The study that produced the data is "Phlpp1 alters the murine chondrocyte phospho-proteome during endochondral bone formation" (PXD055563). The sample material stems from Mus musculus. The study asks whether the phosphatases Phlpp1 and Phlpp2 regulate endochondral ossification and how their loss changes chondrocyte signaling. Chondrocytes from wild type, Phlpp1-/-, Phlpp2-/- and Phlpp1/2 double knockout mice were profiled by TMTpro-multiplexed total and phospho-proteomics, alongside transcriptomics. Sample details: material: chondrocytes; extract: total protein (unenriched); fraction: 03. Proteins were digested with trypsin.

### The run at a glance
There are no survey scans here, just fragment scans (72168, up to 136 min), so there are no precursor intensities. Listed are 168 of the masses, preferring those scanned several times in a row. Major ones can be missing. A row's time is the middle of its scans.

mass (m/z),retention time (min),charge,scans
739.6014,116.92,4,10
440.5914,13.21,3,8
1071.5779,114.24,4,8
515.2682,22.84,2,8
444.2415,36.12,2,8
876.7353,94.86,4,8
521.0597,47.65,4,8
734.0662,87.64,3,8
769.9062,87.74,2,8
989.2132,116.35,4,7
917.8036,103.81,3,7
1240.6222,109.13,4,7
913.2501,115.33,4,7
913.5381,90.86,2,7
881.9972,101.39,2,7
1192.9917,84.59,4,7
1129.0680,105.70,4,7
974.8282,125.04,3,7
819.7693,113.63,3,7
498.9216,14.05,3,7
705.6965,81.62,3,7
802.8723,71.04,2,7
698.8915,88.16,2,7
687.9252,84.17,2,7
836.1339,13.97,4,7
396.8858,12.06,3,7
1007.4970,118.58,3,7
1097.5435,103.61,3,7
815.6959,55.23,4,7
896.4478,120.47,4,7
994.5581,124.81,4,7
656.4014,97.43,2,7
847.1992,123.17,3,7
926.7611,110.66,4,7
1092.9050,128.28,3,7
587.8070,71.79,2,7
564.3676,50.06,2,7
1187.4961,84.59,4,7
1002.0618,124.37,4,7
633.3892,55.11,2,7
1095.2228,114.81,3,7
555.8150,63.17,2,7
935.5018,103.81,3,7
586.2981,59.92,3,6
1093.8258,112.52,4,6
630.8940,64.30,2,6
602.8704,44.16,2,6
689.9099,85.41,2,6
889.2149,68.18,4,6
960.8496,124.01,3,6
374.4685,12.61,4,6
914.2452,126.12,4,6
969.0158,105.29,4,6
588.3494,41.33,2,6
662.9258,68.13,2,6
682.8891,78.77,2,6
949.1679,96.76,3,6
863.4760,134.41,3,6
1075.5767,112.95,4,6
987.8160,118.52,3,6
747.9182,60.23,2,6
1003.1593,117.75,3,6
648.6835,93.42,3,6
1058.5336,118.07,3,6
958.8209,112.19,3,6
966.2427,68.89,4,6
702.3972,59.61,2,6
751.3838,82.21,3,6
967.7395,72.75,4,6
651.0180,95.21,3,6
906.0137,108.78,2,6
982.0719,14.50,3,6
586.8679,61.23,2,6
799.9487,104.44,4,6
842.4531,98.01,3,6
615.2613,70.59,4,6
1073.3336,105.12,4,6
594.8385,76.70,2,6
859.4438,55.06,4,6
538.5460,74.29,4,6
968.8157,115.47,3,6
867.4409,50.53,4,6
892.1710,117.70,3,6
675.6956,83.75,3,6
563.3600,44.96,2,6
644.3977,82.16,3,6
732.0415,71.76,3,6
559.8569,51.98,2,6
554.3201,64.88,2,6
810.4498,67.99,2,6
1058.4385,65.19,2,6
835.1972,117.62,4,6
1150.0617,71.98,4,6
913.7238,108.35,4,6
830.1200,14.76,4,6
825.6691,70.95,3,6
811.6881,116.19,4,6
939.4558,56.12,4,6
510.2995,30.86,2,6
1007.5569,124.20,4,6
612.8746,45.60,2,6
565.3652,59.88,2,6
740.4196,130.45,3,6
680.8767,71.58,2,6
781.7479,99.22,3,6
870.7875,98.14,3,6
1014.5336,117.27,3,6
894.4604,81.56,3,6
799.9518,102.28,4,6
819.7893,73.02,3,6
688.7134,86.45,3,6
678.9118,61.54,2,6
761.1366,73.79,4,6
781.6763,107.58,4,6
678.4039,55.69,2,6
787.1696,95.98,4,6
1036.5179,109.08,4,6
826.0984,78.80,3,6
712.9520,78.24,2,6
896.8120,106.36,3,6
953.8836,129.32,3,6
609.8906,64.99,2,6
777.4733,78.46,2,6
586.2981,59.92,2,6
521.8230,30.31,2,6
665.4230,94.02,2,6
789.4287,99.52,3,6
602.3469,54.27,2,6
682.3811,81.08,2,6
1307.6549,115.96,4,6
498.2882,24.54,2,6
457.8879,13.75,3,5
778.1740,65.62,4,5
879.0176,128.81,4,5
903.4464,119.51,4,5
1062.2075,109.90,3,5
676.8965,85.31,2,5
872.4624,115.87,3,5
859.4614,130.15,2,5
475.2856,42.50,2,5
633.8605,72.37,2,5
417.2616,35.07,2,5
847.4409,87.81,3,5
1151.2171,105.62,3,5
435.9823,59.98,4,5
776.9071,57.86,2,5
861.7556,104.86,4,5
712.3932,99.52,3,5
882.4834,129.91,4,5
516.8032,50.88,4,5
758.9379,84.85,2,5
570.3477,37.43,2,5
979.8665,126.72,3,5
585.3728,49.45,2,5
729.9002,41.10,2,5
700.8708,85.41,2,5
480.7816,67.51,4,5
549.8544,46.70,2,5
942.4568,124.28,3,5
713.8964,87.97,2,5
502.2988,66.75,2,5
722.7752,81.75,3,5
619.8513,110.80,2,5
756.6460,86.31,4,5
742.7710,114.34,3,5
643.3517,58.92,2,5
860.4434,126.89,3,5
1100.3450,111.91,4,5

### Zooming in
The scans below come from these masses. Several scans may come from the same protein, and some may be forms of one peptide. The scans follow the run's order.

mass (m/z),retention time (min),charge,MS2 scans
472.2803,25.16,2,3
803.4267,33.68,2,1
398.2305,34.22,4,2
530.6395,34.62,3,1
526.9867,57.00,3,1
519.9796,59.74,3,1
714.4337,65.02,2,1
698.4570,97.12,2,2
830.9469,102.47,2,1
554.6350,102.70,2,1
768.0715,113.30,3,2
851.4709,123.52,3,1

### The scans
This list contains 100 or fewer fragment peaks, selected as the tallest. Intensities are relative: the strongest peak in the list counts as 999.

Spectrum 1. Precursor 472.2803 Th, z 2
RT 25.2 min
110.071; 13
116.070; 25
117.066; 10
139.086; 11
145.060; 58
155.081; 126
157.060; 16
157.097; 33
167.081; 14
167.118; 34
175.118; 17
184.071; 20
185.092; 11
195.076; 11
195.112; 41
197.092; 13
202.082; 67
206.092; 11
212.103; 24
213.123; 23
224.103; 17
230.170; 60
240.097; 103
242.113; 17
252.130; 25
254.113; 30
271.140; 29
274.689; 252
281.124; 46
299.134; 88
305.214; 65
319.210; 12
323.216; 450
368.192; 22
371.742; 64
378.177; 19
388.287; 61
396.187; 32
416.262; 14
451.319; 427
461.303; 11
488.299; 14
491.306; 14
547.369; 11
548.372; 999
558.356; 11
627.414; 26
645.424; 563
Possible peptides:
1) SGGPPPK(tmtpro) [high, 95%]
Source protein: RNA-binding motif protein, X chromosome (Rbmx, Q9WV02) (or a close relative)
What each peak is: y1 at 451.319, y2 at 548.372, y3 at 645.424, y4(2+) at 371.742, b2 at 145.060, b3 at 202.082, b4 at 299.134, b5 at 396.187, y3-18 at 627.414, b3-18 at 184.071, b4-18 at 281.124, b5-18 at 378.177, a2 at 117.066, a4 at 271.140, a5 at 368.192, int GP at 155.081, int PP-28 at 167.118, int PP at 195.112, int GGP at 212.103, cleaved tag at 305.214

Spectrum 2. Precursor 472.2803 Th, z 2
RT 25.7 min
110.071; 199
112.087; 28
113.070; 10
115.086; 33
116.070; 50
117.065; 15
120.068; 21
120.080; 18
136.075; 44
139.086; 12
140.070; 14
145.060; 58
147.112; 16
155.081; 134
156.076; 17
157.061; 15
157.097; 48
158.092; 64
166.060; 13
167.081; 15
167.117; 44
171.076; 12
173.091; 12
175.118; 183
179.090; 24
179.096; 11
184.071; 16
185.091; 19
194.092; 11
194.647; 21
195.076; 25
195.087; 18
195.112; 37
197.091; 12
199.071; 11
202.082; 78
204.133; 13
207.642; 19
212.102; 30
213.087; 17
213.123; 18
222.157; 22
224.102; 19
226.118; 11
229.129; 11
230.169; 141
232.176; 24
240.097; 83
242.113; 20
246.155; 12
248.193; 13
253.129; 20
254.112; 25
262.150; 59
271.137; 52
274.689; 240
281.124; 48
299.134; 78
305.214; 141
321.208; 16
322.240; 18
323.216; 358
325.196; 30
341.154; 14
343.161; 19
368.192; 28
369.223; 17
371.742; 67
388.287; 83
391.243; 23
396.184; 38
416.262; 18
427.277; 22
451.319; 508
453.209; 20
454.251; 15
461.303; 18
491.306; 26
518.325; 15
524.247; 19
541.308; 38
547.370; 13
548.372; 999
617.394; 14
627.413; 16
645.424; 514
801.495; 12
The same precursor as scan 1. Recurring here: scan 1's b2, b3, b4, b5, y1, y2, y3 and y4(2+).
Possible peptides:
1) SGGPPPK(tmtpro) [high, 95%]
Source protein: RNA-binding motif protein, X chromosome (Rbmx, Q9WV02) (or a close relative)
What each peak is: y1 at 451.319, y2 at 548.372, y3 at 645.424, y4(2+) at 371.742, b2 at 145.060, b3 at 202.082, b4 at 299.134, b5 at 396.184, y3-18 at 627.413, b3-18 at 184.071, b4-18 at 281.124, a2 at 117.065, a5 at 368.192, int GP at 155.081, int PP-28 at 167.117, int PP at 195.112, int GGP at 212.102, cleaved tag at 305.214

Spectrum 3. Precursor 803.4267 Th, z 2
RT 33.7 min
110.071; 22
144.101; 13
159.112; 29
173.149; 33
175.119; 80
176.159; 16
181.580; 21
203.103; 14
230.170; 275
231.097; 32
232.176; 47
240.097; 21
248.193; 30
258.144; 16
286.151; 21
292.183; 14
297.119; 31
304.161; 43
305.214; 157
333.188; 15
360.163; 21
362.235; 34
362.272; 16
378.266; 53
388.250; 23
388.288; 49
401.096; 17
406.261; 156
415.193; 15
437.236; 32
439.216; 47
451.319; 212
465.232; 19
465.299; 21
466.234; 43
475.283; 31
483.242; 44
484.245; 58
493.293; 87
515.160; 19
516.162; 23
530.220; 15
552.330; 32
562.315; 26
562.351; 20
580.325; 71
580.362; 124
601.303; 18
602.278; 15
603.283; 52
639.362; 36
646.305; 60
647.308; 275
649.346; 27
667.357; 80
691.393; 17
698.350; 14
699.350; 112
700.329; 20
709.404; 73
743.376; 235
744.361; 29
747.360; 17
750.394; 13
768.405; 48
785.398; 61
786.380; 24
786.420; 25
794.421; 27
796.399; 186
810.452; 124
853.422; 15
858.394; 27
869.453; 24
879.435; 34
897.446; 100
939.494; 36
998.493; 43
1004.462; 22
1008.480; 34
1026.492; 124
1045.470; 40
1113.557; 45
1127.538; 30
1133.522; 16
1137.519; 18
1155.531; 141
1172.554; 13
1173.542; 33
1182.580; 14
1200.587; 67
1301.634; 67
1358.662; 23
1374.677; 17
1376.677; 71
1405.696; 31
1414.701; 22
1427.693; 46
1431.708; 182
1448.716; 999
Possible peptides:
1) (tmtpro)-TSSSETEEK(tmtpro) [very high, 99%]
Source protein: CD2-associated protein (Cd2ap, Q9JLQ0)
What each peak is: y1 at 451.319, y2 at 580.362, y3 at 709.404, y4 at 810.452, y5 at 939.494, y7 at 1113.557, y8 at 1200.587, b1 at 406.261, b2 at 493.293, b3 at 580.325, b4 at 667.357, b5 at 796.399, b6 at 897.446, b7 at 1026.492, b8 at 1155.531, y2-18 at 562.351, y3-18 at 691.393, y8-18 at 1182.580, b2-18 at 475.283, b3-18 at 562.315, b4-18 at 649.346, b6-18 at 879.435, b7-18 at 1008.480, b8-18 at 1137.519, a1 at 378.266, a2 at 465.299, a3 at 552.330, a4 at 639.362, a5 at 768.405, a6 at 869.453, a7 at 998.493, a8 at 1127.538, prec-18(2+) at 794.421, cleaved tag at 305.214

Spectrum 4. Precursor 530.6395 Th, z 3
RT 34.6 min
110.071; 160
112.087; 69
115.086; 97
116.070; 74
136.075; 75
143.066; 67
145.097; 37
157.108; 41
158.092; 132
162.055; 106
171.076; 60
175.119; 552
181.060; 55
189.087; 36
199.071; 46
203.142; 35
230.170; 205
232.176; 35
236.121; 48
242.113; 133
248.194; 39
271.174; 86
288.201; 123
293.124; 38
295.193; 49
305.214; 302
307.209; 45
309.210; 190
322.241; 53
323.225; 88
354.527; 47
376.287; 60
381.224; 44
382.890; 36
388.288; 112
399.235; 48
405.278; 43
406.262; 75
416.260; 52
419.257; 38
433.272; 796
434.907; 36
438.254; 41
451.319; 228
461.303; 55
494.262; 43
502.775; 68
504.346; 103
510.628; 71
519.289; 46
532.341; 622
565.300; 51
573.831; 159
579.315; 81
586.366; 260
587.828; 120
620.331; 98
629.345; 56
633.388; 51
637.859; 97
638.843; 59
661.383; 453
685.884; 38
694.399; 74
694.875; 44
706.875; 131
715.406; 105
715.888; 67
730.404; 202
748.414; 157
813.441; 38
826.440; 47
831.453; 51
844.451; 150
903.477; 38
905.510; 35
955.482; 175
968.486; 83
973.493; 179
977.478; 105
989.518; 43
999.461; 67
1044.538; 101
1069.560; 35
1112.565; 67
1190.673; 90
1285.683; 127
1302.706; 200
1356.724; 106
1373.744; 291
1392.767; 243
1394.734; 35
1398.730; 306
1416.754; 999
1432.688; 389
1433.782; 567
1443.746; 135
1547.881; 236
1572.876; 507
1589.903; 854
Possible peptides:
1) (tmtpro)-RREEEGLQLR [low, 50%]
2) (tmtpro)-RREEEGIQLR [low, 50%]
Mass alone cannot separate the I and L versions.
Source protein: Importin subunit alpha-5 (Kpna1, Q60960) (or a close relative)
What each peak is, assuming the first: y1 at 175.119, y2 at 288.201, y3 at 416.260, y5 at 586.366, y6 at 715.406, y7 at 844.451, y8 at 973.493, y9(2+) at 565.300, b2(2+) at 309.210, b4(2+) at 438.254, b5(2+) at 502.775, b7(2+) at 587.828, b8 at 1302.706, y1-18 at 157.108, y1-17 at 158.092, y2-17 at 271.174, y3-17 at 399.235, y7-18 at 826.440, y8-18 at 955.482, y9-17 at 1112.565, b5-17(2+) at 494.262, b6-17 at 1044.538, b7-17(2+) at 579.315, b8-17 at 1285.683, prec at 1589.903, imm(R-17) at 112.087, cleaved tag at 305.214

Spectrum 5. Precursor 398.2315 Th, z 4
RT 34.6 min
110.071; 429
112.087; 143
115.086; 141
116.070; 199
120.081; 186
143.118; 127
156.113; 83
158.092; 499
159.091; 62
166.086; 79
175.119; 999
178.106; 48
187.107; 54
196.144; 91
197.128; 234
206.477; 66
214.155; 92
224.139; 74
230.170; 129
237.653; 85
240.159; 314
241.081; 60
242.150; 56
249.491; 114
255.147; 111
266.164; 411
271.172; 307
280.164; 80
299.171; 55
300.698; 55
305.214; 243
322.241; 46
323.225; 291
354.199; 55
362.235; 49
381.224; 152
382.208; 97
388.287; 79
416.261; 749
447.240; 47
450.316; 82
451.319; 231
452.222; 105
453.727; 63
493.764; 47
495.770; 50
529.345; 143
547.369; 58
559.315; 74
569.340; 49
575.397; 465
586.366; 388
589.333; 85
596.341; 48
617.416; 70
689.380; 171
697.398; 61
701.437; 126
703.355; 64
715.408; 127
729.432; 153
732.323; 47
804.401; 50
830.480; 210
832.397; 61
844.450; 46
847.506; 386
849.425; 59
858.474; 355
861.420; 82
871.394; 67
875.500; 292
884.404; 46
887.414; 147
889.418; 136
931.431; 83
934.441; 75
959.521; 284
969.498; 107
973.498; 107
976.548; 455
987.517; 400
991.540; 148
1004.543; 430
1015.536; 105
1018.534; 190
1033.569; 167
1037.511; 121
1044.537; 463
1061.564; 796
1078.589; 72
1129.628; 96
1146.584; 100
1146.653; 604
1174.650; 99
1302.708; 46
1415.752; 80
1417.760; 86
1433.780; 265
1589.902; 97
Possible peptides:
1) (tmtpro)-RREEEGLQLR [low, 50%]
2) (tmtpro)-RREEEGIQLR [low, 50%]
Mass alone cannot separate the I and L versions.
Source protein: Importin subunit alpha-5 (Kpna1, Q60960) (or a close relative)
What each peak is, assuming the first: y1 at 175.119, y3 at 416.261, y4 at 529.345, y5 at 586.366, y6 at 715.408, y7 at 844.450, y8 at 973.498, b2 at 617.416, b2(3+) at 206.477, b3(3+) at 249.491, b4 at 875.500, b5 at 1004.543, b6 at 1061.564, b7 at 1174.650, b8 at 1302.708, y1-17 at 158.092, y5-17 at 569.340, y6-18 at 697.398, b2-17(2+) at 300.698, b3-17 at 729.432, b4-17 at 858.474, b5-17 at 987.517, b6-17 at 1044.537, a4 at 847.506, a5 at 976.548, a6 at 1033.569, a7 at 1146.653, prec at 1589.902, int GLQ at 299.171, imm(R-17) at 112.087, cleaved tag at 305.214

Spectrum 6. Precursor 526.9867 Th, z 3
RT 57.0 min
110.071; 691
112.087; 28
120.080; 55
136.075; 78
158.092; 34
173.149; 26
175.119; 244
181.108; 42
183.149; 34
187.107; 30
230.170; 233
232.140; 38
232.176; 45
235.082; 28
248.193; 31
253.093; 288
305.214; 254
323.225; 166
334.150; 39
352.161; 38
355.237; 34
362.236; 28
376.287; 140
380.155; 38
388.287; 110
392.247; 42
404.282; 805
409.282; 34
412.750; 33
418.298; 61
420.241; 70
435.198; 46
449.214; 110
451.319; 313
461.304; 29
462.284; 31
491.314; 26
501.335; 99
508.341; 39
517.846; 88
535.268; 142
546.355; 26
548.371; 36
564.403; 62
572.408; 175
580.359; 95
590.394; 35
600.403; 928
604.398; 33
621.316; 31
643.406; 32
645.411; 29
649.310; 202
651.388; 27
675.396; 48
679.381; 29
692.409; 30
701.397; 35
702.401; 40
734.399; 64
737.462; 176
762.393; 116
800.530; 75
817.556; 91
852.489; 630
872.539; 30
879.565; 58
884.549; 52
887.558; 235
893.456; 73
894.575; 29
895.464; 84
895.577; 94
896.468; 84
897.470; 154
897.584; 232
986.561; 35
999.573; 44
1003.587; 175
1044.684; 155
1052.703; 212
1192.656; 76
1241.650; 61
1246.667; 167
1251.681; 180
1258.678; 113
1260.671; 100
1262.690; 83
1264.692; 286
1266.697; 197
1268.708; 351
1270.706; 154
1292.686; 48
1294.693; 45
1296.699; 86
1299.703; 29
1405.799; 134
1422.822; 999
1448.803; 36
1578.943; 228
Possible peptides:
1) (tmtpro)-DDNLPIK(tmtpro)R [high, 90%]
Source protein: CD2-associated protein (Cd2ap, Q9JLQ0)
What each peak is: y1 at 175.119, y4 at 817.556, y4(2+) at 409.282, y6 at 1044.684, y7(2+) at 580.359, b1 at 420.241, b2 at 535.268, b3 at 649.310, b4 at 762.393, y1-17 at 158.092, y2-17 at 590.394, y4-17 at 800.530, a1 at 392.247, a3 at 621.316, a4 at 734.399, prec at 1578.943, imm(R-17) at 112.087, cleaved tag at 305.214

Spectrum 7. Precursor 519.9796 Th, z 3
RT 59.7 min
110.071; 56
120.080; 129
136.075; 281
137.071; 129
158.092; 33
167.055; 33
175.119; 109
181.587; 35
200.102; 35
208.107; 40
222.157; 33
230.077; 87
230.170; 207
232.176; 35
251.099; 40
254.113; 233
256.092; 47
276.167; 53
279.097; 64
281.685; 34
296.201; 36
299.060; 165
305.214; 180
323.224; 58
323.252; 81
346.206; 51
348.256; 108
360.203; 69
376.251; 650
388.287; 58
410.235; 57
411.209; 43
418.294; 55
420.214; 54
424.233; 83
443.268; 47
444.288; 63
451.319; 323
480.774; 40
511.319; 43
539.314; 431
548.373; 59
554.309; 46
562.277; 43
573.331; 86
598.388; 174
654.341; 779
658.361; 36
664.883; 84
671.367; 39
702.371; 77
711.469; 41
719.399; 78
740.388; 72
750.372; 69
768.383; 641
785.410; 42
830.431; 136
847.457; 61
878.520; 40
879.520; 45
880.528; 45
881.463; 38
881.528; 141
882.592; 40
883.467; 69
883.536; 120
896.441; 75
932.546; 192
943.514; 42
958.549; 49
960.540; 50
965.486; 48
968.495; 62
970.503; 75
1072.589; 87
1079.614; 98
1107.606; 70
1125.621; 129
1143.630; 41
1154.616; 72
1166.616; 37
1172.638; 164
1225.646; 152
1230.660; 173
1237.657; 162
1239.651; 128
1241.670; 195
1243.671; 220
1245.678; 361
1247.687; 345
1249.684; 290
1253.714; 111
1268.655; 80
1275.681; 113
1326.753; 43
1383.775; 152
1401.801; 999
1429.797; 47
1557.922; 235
Possible peptides:
1) (tmtpro)-REEQLFK(tmtpro) [high, 90%]
Source protein: Importin subunit alpha-5 (Kpna1, Q60960)
What each peak is: y1 at 451.319, y2 at 598.388, y3 at 711.469, b3 at 719.399, b3(2+) at 360.203, b4 at 847.457, b4(2+) at 424.233, b5 at 960.540, b5(2+) at 480.774, b6 at 1107.606, b6(2+) at 554.309, y6-18 at 1079.614, b2-17 at 573.331, b3-17 at 702.371, b4-17 at 830.431, b5-17 at 943.514, a5 at 932.546, prec at 1557.922, imm(F) at 120.080, cleaved tag at 305.214

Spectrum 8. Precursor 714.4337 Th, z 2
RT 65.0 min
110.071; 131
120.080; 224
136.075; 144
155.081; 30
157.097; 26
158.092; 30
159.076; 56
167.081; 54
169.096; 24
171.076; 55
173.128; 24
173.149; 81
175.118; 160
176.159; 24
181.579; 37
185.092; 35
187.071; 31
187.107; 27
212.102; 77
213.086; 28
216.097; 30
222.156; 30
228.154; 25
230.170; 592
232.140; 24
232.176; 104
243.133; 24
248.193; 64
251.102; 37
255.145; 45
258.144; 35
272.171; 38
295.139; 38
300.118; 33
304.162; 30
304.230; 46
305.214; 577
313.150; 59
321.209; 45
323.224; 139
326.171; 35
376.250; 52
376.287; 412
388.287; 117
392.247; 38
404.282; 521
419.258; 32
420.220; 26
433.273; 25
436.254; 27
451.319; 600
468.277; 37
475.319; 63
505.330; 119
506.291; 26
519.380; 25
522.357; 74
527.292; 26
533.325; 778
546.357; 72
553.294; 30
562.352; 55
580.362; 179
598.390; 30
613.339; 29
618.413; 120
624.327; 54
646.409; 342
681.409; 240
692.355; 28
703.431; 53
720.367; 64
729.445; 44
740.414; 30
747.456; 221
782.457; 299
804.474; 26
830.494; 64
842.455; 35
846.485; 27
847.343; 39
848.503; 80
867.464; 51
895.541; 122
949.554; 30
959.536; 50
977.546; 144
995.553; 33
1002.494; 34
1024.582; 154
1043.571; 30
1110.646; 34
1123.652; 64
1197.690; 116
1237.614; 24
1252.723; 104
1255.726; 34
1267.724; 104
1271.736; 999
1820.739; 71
Possible peptides:
1) (tmtpro)-VEITTEK(tmtpro) [high, 85%]
2) (tmtpro)-VELTTEK(tmtpro) [very low, 15%]
Mass alone cannot separate the I and L versions.
Source protein: GPI-anchor transamidase (Pigk, Q9CXY9)
What each peak is, assuming the first: y1 at 451.319, y2 at 580.362, y3 at 681.409, y4 at 782.457, y5 at 895.541, y6 at 1024.582, b1 at 404.282, b2 at 533.325, b3 at 646.409, b4 at 747.456, b5 at 848.503, b6 at 977.546, y2-18 at 562.352, b4-18 at 729.445, b5-18 at 830.494, b6-18 at 959.536, a1 at 376.287, a2 at 505.330, a3 at 618.413, a6 at 949.554, int EI at 243.133, cleaved tag at 305.214

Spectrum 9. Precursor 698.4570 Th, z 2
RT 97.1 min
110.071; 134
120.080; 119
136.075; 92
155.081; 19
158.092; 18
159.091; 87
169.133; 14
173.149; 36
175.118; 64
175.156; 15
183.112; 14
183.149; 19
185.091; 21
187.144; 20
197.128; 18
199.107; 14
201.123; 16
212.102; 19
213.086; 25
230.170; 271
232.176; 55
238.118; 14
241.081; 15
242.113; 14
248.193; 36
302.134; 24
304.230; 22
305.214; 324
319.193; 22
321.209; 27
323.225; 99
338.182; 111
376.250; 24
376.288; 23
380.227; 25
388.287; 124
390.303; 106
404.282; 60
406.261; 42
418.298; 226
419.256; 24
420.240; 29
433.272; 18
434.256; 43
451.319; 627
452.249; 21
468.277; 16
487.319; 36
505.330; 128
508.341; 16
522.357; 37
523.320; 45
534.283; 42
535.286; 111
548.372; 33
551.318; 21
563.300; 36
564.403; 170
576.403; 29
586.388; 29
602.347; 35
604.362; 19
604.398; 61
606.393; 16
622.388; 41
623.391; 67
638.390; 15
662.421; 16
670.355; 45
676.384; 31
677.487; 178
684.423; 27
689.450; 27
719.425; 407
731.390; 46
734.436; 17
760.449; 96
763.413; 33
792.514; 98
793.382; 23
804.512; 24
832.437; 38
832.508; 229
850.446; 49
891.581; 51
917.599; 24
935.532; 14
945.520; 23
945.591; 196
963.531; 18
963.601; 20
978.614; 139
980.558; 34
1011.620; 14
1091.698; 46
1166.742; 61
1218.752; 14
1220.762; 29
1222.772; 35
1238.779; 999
Possible peptides:
1) (tmtpro)-LSVDLIK(tmtpro) [very high, 99%]
Source protein: Dual specificity tyrosine-phosphorylation-regulated kinase 1A (Dyrk1a, Q61214) (or a close relative)
What each peak is: y1 at 451.319, y2 at 564.403, y3 at 677.487, y4 at 792.514, y5 at 891.581, y6 at 978.614, b1 at 418.298, b2 at 505.330, b3 at 604.398, b4 at 719.425, b5 at 832.508, b6 at 945.591, b2-18 at 487.319, b3-18 at 586.388, a1 at 390.303, a3 at 576.403, a5 at 804.512, a6 at 917.599, prec-18(2+) at 689.450, int SVD at 302.134, cleaved tag at 305.214

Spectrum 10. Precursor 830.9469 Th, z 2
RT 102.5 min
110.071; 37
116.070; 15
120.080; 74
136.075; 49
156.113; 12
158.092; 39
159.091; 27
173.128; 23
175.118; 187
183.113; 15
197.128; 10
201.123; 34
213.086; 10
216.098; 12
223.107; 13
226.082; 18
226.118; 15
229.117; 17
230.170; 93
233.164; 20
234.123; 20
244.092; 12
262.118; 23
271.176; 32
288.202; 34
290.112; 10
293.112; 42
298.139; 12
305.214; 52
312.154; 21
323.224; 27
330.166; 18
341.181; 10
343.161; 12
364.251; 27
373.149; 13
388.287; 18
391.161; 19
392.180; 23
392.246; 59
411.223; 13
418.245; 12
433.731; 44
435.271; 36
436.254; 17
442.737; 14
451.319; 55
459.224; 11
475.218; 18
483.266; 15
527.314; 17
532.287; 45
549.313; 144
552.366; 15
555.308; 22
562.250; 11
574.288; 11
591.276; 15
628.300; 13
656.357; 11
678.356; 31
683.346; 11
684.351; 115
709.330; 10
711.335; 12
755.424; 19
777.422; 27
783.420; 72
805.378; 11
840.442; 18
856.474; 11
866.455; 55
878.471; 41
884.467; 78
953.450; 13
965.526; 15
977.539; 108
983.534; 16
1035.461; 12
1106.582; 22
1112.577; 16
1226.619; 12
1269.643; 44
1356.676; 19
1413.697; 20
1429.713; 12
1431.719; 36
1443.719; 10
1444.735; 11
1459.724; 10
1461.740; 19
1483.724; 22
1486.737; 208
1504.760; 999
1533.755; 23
Possible peptides:
1) (tmtpro)-SYEVTVENFLR [very high, 99%]
Source protein: GPI-anchor transamidase (Pigk, Q9CXY9)
What each peak is: y1 at 175.118, y2 at 288.202, y3 at 435.271, y4 at 549.313, y5 at 678.356, y6 at 777.422, y7 at 878.471, y8 at 977.539, y9 at 1106.582, y10 at 1269.643, b1 at 392.246, b2 at 555.308, b3 at 684.351, b4 at 783.420, b5 at 884.467, b6 at 983.534, b7 at 1112.577, b8 at 1226.619, y1-17 at 158.092, y2-17 at 271.176, y3-17 at 418.245, y4-17 at 532.287, b5-18 at 866.455, b6-18 at 965.526, a1 at 364.251, a2 at 527.314, a3 at 656.357, a4 at 755.424, a5 at 856.474, int EVT-18 at 312.154, int EVT at 330.166, int VEN at 343.161, int ENF-18 at 373.149, int ENF at 391.161, int YEV at 392.180, imm(F) at 120.080, imm(Y) at 136.075, cleaved tag at 305.214

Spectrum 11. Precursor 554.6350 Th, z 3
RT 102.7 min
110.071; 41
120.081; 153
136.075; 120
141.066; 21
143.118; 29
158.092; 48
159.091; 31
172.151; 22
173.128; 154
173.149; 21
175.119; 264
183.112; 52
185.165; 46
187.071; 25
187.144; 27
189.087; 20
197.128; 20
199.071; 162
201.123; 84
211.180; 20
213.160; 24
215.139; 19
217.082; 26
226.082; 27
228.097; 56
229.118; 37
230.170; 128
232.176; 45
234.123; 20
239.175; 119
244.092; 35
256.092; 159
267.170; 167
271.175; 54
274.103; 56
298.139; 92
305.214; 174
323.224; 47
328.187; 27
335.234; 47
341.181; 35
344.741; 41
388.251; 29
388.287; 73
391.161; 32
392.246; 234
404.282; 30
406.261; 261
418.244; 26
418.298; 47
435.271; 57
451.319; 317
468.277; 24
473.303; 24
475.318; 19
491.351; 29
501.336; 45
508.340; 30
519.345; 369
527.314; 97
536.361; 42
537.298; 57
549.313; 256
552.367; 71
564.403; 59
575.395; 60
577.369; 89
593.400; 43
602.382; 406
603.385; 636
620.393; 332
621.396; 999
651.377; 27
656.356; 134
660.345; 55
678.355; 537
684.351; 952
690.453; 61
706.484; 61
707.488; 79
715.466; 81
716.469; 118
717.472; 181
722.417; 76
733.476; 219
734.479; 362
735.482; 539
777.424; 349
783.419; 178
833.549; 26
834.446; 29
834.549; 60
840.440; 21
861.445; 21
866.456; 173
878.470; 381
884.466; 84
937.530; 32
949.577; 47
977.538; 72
Possible peptides:
1) (tmtpro)-SYEVTVENFLR selected as M+1 [very high, 99%]
Source protein: GPI-anchor transamidase (Pigk, Q9CXY9)
What each peak is: y1 at 175.119, y3 at 435.271, y4 at 549.313, y5 at 678.355, y6 at 777.424, y7 at 878.470, y8 at 977.538, b1 at 392.246, b3 at 684.351, b4 at 783.419, b5 at 884.466, y1-17 at 158.092, y2-17 at 271.175, y3-17 at 418.244, y5-18 at 660.345, y7-17 at 861.445, b2-18 at 537.298, b5-18 at 866.456, a2 at 527.314, a3 at 656.356, int ENF at 391.161, imm(F) at 120.081, imm(Y) at 136.075, cleaved tag at 305.214

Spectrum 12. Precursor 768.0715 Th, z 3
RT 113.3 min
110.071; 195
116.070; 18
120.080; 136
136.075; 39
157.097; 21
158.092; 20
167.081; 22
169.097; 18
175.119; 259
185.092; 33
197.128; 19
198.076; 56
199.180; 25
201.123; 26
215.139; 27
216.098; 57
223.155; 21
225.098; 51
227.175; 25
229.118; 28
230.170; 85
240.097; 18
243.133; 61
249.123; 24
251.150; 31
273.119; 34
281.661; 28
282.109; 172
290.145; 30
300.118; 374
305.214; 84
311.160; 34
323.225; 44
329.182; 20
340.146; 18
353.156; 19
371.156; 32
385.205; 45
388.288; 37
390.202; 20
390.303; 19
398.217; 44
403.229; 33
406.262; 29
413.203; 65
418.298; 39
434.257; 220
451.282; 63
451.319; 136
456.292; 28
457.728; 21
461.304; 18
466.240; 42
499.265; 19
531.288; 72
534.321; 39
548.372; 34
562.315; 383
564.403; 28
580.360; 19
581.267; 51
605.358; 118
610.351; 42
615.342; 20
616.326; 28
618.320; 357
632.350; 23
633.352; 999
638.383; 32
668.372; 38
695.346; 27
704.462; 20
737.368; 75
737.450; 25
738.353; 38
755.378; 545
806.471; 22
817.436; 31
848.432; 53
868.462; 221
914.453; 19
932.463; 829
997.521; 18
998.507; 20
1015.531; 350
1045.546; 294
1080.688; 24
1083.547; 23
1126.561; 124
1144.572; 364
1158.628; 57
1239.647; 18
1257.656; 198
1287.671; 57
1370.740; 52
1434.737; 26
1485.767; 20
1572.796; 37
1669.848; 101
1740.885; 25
Possible peptides:
1) (tmtpro)-EQAPSDLLEFLHSQIDR [very high, 99%]
Source protein: Chondroitin sulfate N-acetylgalactosaminyltransferase 2 (Csgalnact2, Q8C1F4)
What each peak is: y1 at 175.119, y2 at 290.145, y3 at 403.229, y4 at 531.288, y5 at 618.320, y6 at 755.378, y7 at 868.462, y8 at 1015.531, y9 at 1144.572, y10 at 1257.656, y11 at 1370.740, y12 at 1485.767, y13 at 1572.796, y14 at 1669.848, y15 at 1740.885, b1 at 434.257, b2 at 562.315, b3 at 633.352, b5 at 817.436, b6 at 932.463, b7 at 1045.546, b8 at 1158.628, b9 at 1287.671, b10 at 1434.737, y1-17 at 158.092, y2-17 at 273.119, y6-18 at 737.368, y6-17 at 738.353, y8-18 at 997.521, y8-17 at 998.507, y8-18(2+) at 499.265, y9-18 at 1126.561, y10-18 at 1239.647, b3-18 at 615.342, b3-17 at 616.326, b6-18 at 914.453, a1 at 406.262, a2 at 534.321, a3 at 605.358, int PS-28 at 157.097, int PS-18 at 167.081, int AP at 169.097, int PS at 185.092, int LL-28 at 199.180, int DL-28 at 201.123, int LE-28 at 215.139, int SQ at 216.098, int LH-28 at 223.155, int HS at 225.098, int LL at 227.175, int DL at 229.118, int LE at 243.133, int LH at 251.150, int PSD-18 at 282.109, int PSD at 300.118, int SQI at 329.182, int HSQ at 353.156, int APSD at 371.156, int LEF at 390.202, int FLH at 398.217, int PSDL at 413.203, int LHSQ at 466.240, imm(H) at 110.071, imm(F) at 120.080, cleaved tag at 305.214

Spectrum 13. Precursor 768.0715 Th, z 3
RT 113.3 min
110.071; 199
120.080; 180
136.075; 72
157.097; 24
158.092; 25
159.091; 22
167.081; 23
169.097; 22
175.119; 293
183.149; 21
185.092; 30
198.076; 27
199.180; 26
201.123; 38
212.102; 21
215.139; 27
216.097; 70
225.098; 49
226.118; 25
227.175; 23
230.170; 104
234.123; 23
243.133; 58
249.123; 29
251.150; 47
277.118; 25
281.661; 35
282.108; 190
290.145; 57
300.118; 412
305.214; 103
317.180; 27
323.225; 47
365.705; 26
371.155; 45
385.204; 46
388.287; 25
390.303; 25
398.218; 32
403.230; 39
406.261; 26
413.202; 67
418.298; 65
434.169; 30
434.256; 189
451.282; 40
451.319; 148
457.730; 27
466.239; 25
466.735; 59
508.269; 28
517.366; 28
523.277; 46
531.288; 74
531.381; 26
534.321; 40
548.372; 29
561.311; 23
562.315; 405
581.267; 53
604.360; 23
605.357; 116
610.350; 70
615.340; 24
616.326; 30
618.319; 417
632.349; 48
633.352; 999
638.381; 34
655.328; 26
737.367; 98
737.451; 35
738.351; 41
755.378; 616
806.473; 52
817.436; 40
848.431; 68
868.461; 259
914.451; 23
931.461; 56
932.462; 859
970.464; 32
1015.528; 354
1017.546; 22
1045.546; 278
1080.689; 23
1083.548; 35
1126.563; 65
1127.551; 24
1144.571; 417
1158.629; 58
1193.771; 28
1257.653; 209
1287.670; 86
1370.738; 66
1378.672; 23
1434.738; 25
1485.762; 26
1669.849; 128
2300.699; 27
The same precursor as scan 12 and at about the same time. Recurring here: scan 12's y6, y7, y8, y9, y10, y11, y12 and y14.
Possible peptides:
1) (tmtpro)-EQAPSDLLEFLHSQIDR [very high, 99%]
Source protein: Chondroitin sulfate N-acetylgalactosaminyltransferase 2 (Csgalnact2, Q8C1F4)
What each peak is: y1 at 175.119, y2 at 290.145, y3 at 403.230, y4 at 531.288, y5 at 618.319, y6 at 755.378, y7 at 868.461, y8 at 1015.528, y8(2+) at 508.269, y9 at 1144.571, y10 at 1257.653, y11 at 1370.738, y12 at 1485.762, y14 at 1669.849, b1 at 434.256, b2 at 562.315, b3 at 633.352, b5 at 817.436, b6 at 932.462, b7 at 1045.546, b8 at 1158.629, b9 at 1287.670, b10 at 1434.738, y1-17 at 158.092, y6-18 at 737.367, y6-17 at 738.351, y9-18 at 1126.563, y9-17 at 1127.551, b3-18 at 615.340, b3-17 at 616.326, b6-18 at 914.451, a1 at 406.261, a2 at 534.321, a3 at 605.357, a7 at 1017.546, int PS-28 at 157.097, int PS-18 at 167.081, int AP at 169.097, int PS at 185.092, int LL-28 at 199.180, int LE-28 at 215.139, int SQ at 216.097, int HS at 225.098, int LL at 227.175, int LE at 243.133, int EF-28 at 249.123, int LH at 251.150, int EF at 277.118, int PSD-18 at 282.108, int PSD at 300.118, int APSD at 371.155, int FLH at 398.218, int PSDL at 413.202, int LHSQ at 466.239, int PSDLLE at 655.328, imm(H) at 110.071, imm(F) at 120.080, cleaved tag at 305.214

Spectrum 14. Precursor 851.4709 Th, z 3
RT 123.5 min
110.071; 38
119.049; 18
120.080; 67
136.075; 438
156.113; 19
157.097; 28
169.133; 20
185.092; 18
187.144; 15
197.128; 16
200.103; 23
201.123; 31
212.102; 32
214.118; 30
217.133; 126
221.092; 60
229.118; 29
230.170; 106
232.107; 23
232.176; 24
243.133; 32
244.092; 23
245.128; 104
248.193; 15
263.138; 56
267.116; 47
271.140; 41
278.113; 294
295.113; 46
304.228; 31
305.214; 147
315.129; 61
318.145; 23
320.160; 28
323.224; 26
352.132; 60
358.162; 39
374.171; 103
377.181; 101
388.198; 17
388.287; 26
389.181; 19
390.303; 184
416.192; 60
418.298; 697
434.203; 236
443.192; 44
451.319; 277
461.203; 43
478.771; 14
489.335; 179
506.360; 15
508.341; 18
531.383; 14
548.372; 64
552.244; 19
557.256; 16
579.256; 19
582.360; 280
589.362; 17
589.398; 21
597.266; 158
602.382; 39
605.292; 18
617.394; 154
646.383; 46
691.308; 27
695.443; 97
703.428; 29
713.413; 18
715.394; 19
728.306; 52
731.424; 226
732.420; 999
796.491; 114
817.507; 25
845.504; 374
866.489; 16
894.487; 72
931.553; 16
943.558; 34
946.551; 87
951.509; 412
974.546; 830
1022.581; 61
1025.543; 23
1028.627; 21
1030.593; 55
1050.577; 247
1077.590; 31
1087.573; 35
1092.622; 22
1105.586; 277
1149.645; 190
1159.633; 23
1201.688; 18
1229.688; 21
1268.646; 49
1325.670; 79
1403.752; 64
Possible peptides:
1) (tmtpro)-LPSEYGVVPFESFTLMK(tmtpro) [very high, 99%]
Source protein: Chondroitin sulfate N-acetylgalactosaminyltransferase 2 (Csgalnact2, Q8C1F4)
What each peak is: y1 at 451.319, y2 at 582.360, y3 at 695.443, y4 at 796.491, y5 at 943.558, y6 at 1030.593, y7 at 1159.633, y9 at 1403.752, b1 at 418.298, b3 at 602.382, b4 at 731.424, b5 at 894.487, b6 at 951.509, b7 at 1050.577, b8 at 1149.645, b4-18 at 713.413, a1 at 390.303, a4 at 703.428, a5 at 866.489, a7 at 1022.581, int YGV at 320.160, int PFE at 374.171, int PFES at 461.203, imm(F) at 120.080, imm(Y) at 136.075, cleaved tag at 305.214

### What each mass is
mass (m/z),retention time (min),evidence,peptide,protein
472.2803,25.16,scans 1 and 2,SGGPPPK(tmtpro),Rbmx (or a close relative)
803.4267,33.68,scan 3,(tmtpro)-TSSSETEEK(tmtpro),Cd2ap
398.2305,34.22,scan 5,(tmtpro)-RREEEGLQLR (I or L uncertain),Kpna1 (or a close relative)
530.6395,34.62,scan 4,(tmtpro)-RREEEGLQLR (I or L uncertain),Kpna1 (or a close relative)
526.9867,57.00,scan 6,(tmtpro)-DDNLPIK(tmtpro)R,Cd2ap
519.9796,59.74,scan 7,(tmtpro)-REEQLFK(tmtpro),Kpna1
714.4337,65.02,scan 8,(tmtpro)-VEITTEK(tmtpro),Pigk
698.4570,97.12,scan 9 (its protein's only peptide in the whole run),(tmtpro)-LSVDLIK(tmtpro),Dyrk1a (or a close relative) (rests on one peptide)
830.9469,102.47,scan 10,(tmtpro)-SYEVTVENFLR,Pigk
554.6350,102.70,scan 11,(tmtpro)-SYEVTVENFLR selected as M+1,Pigk
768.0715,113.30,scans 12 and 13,(tmtpro)-EQAPSDLLEFLHSQIDR,Csgalnact2
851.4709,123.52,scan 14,(tmtpro)-LPSEYGVVPFESFTLMK(tmtpro),Csgalnact2

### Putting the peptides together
- Scans 3 and 6: 2 peptides of CD2-associated protein (Cd2ap, Q9JLQ0). These scans cover residues 65-72 and 231-239 of its 637 residues.
- Scans 4, 5 and 7: 2 peptides of Importin subunit alpha-5 (Kpna1, Q60960). These scans cover residues 27-36 and 40-46 of its 538 residues. 1 of the peptides could also come from a close relative.
- Scans 8, 10 and 11: 2 peptides of GPI-anchor transamidase (Pigk, Q9CXY9). These scans cover residues 123-133 and 310-316 of its 395 residues.
- Scans 12, 13 and 14: 2 peptides of Chondroitin sulfate N-acetylgalactosaminyltransferase 2 (Csgalnact2, Q8C1F4). These scans cover residues 114-130 and 139-155 of its 542 residues.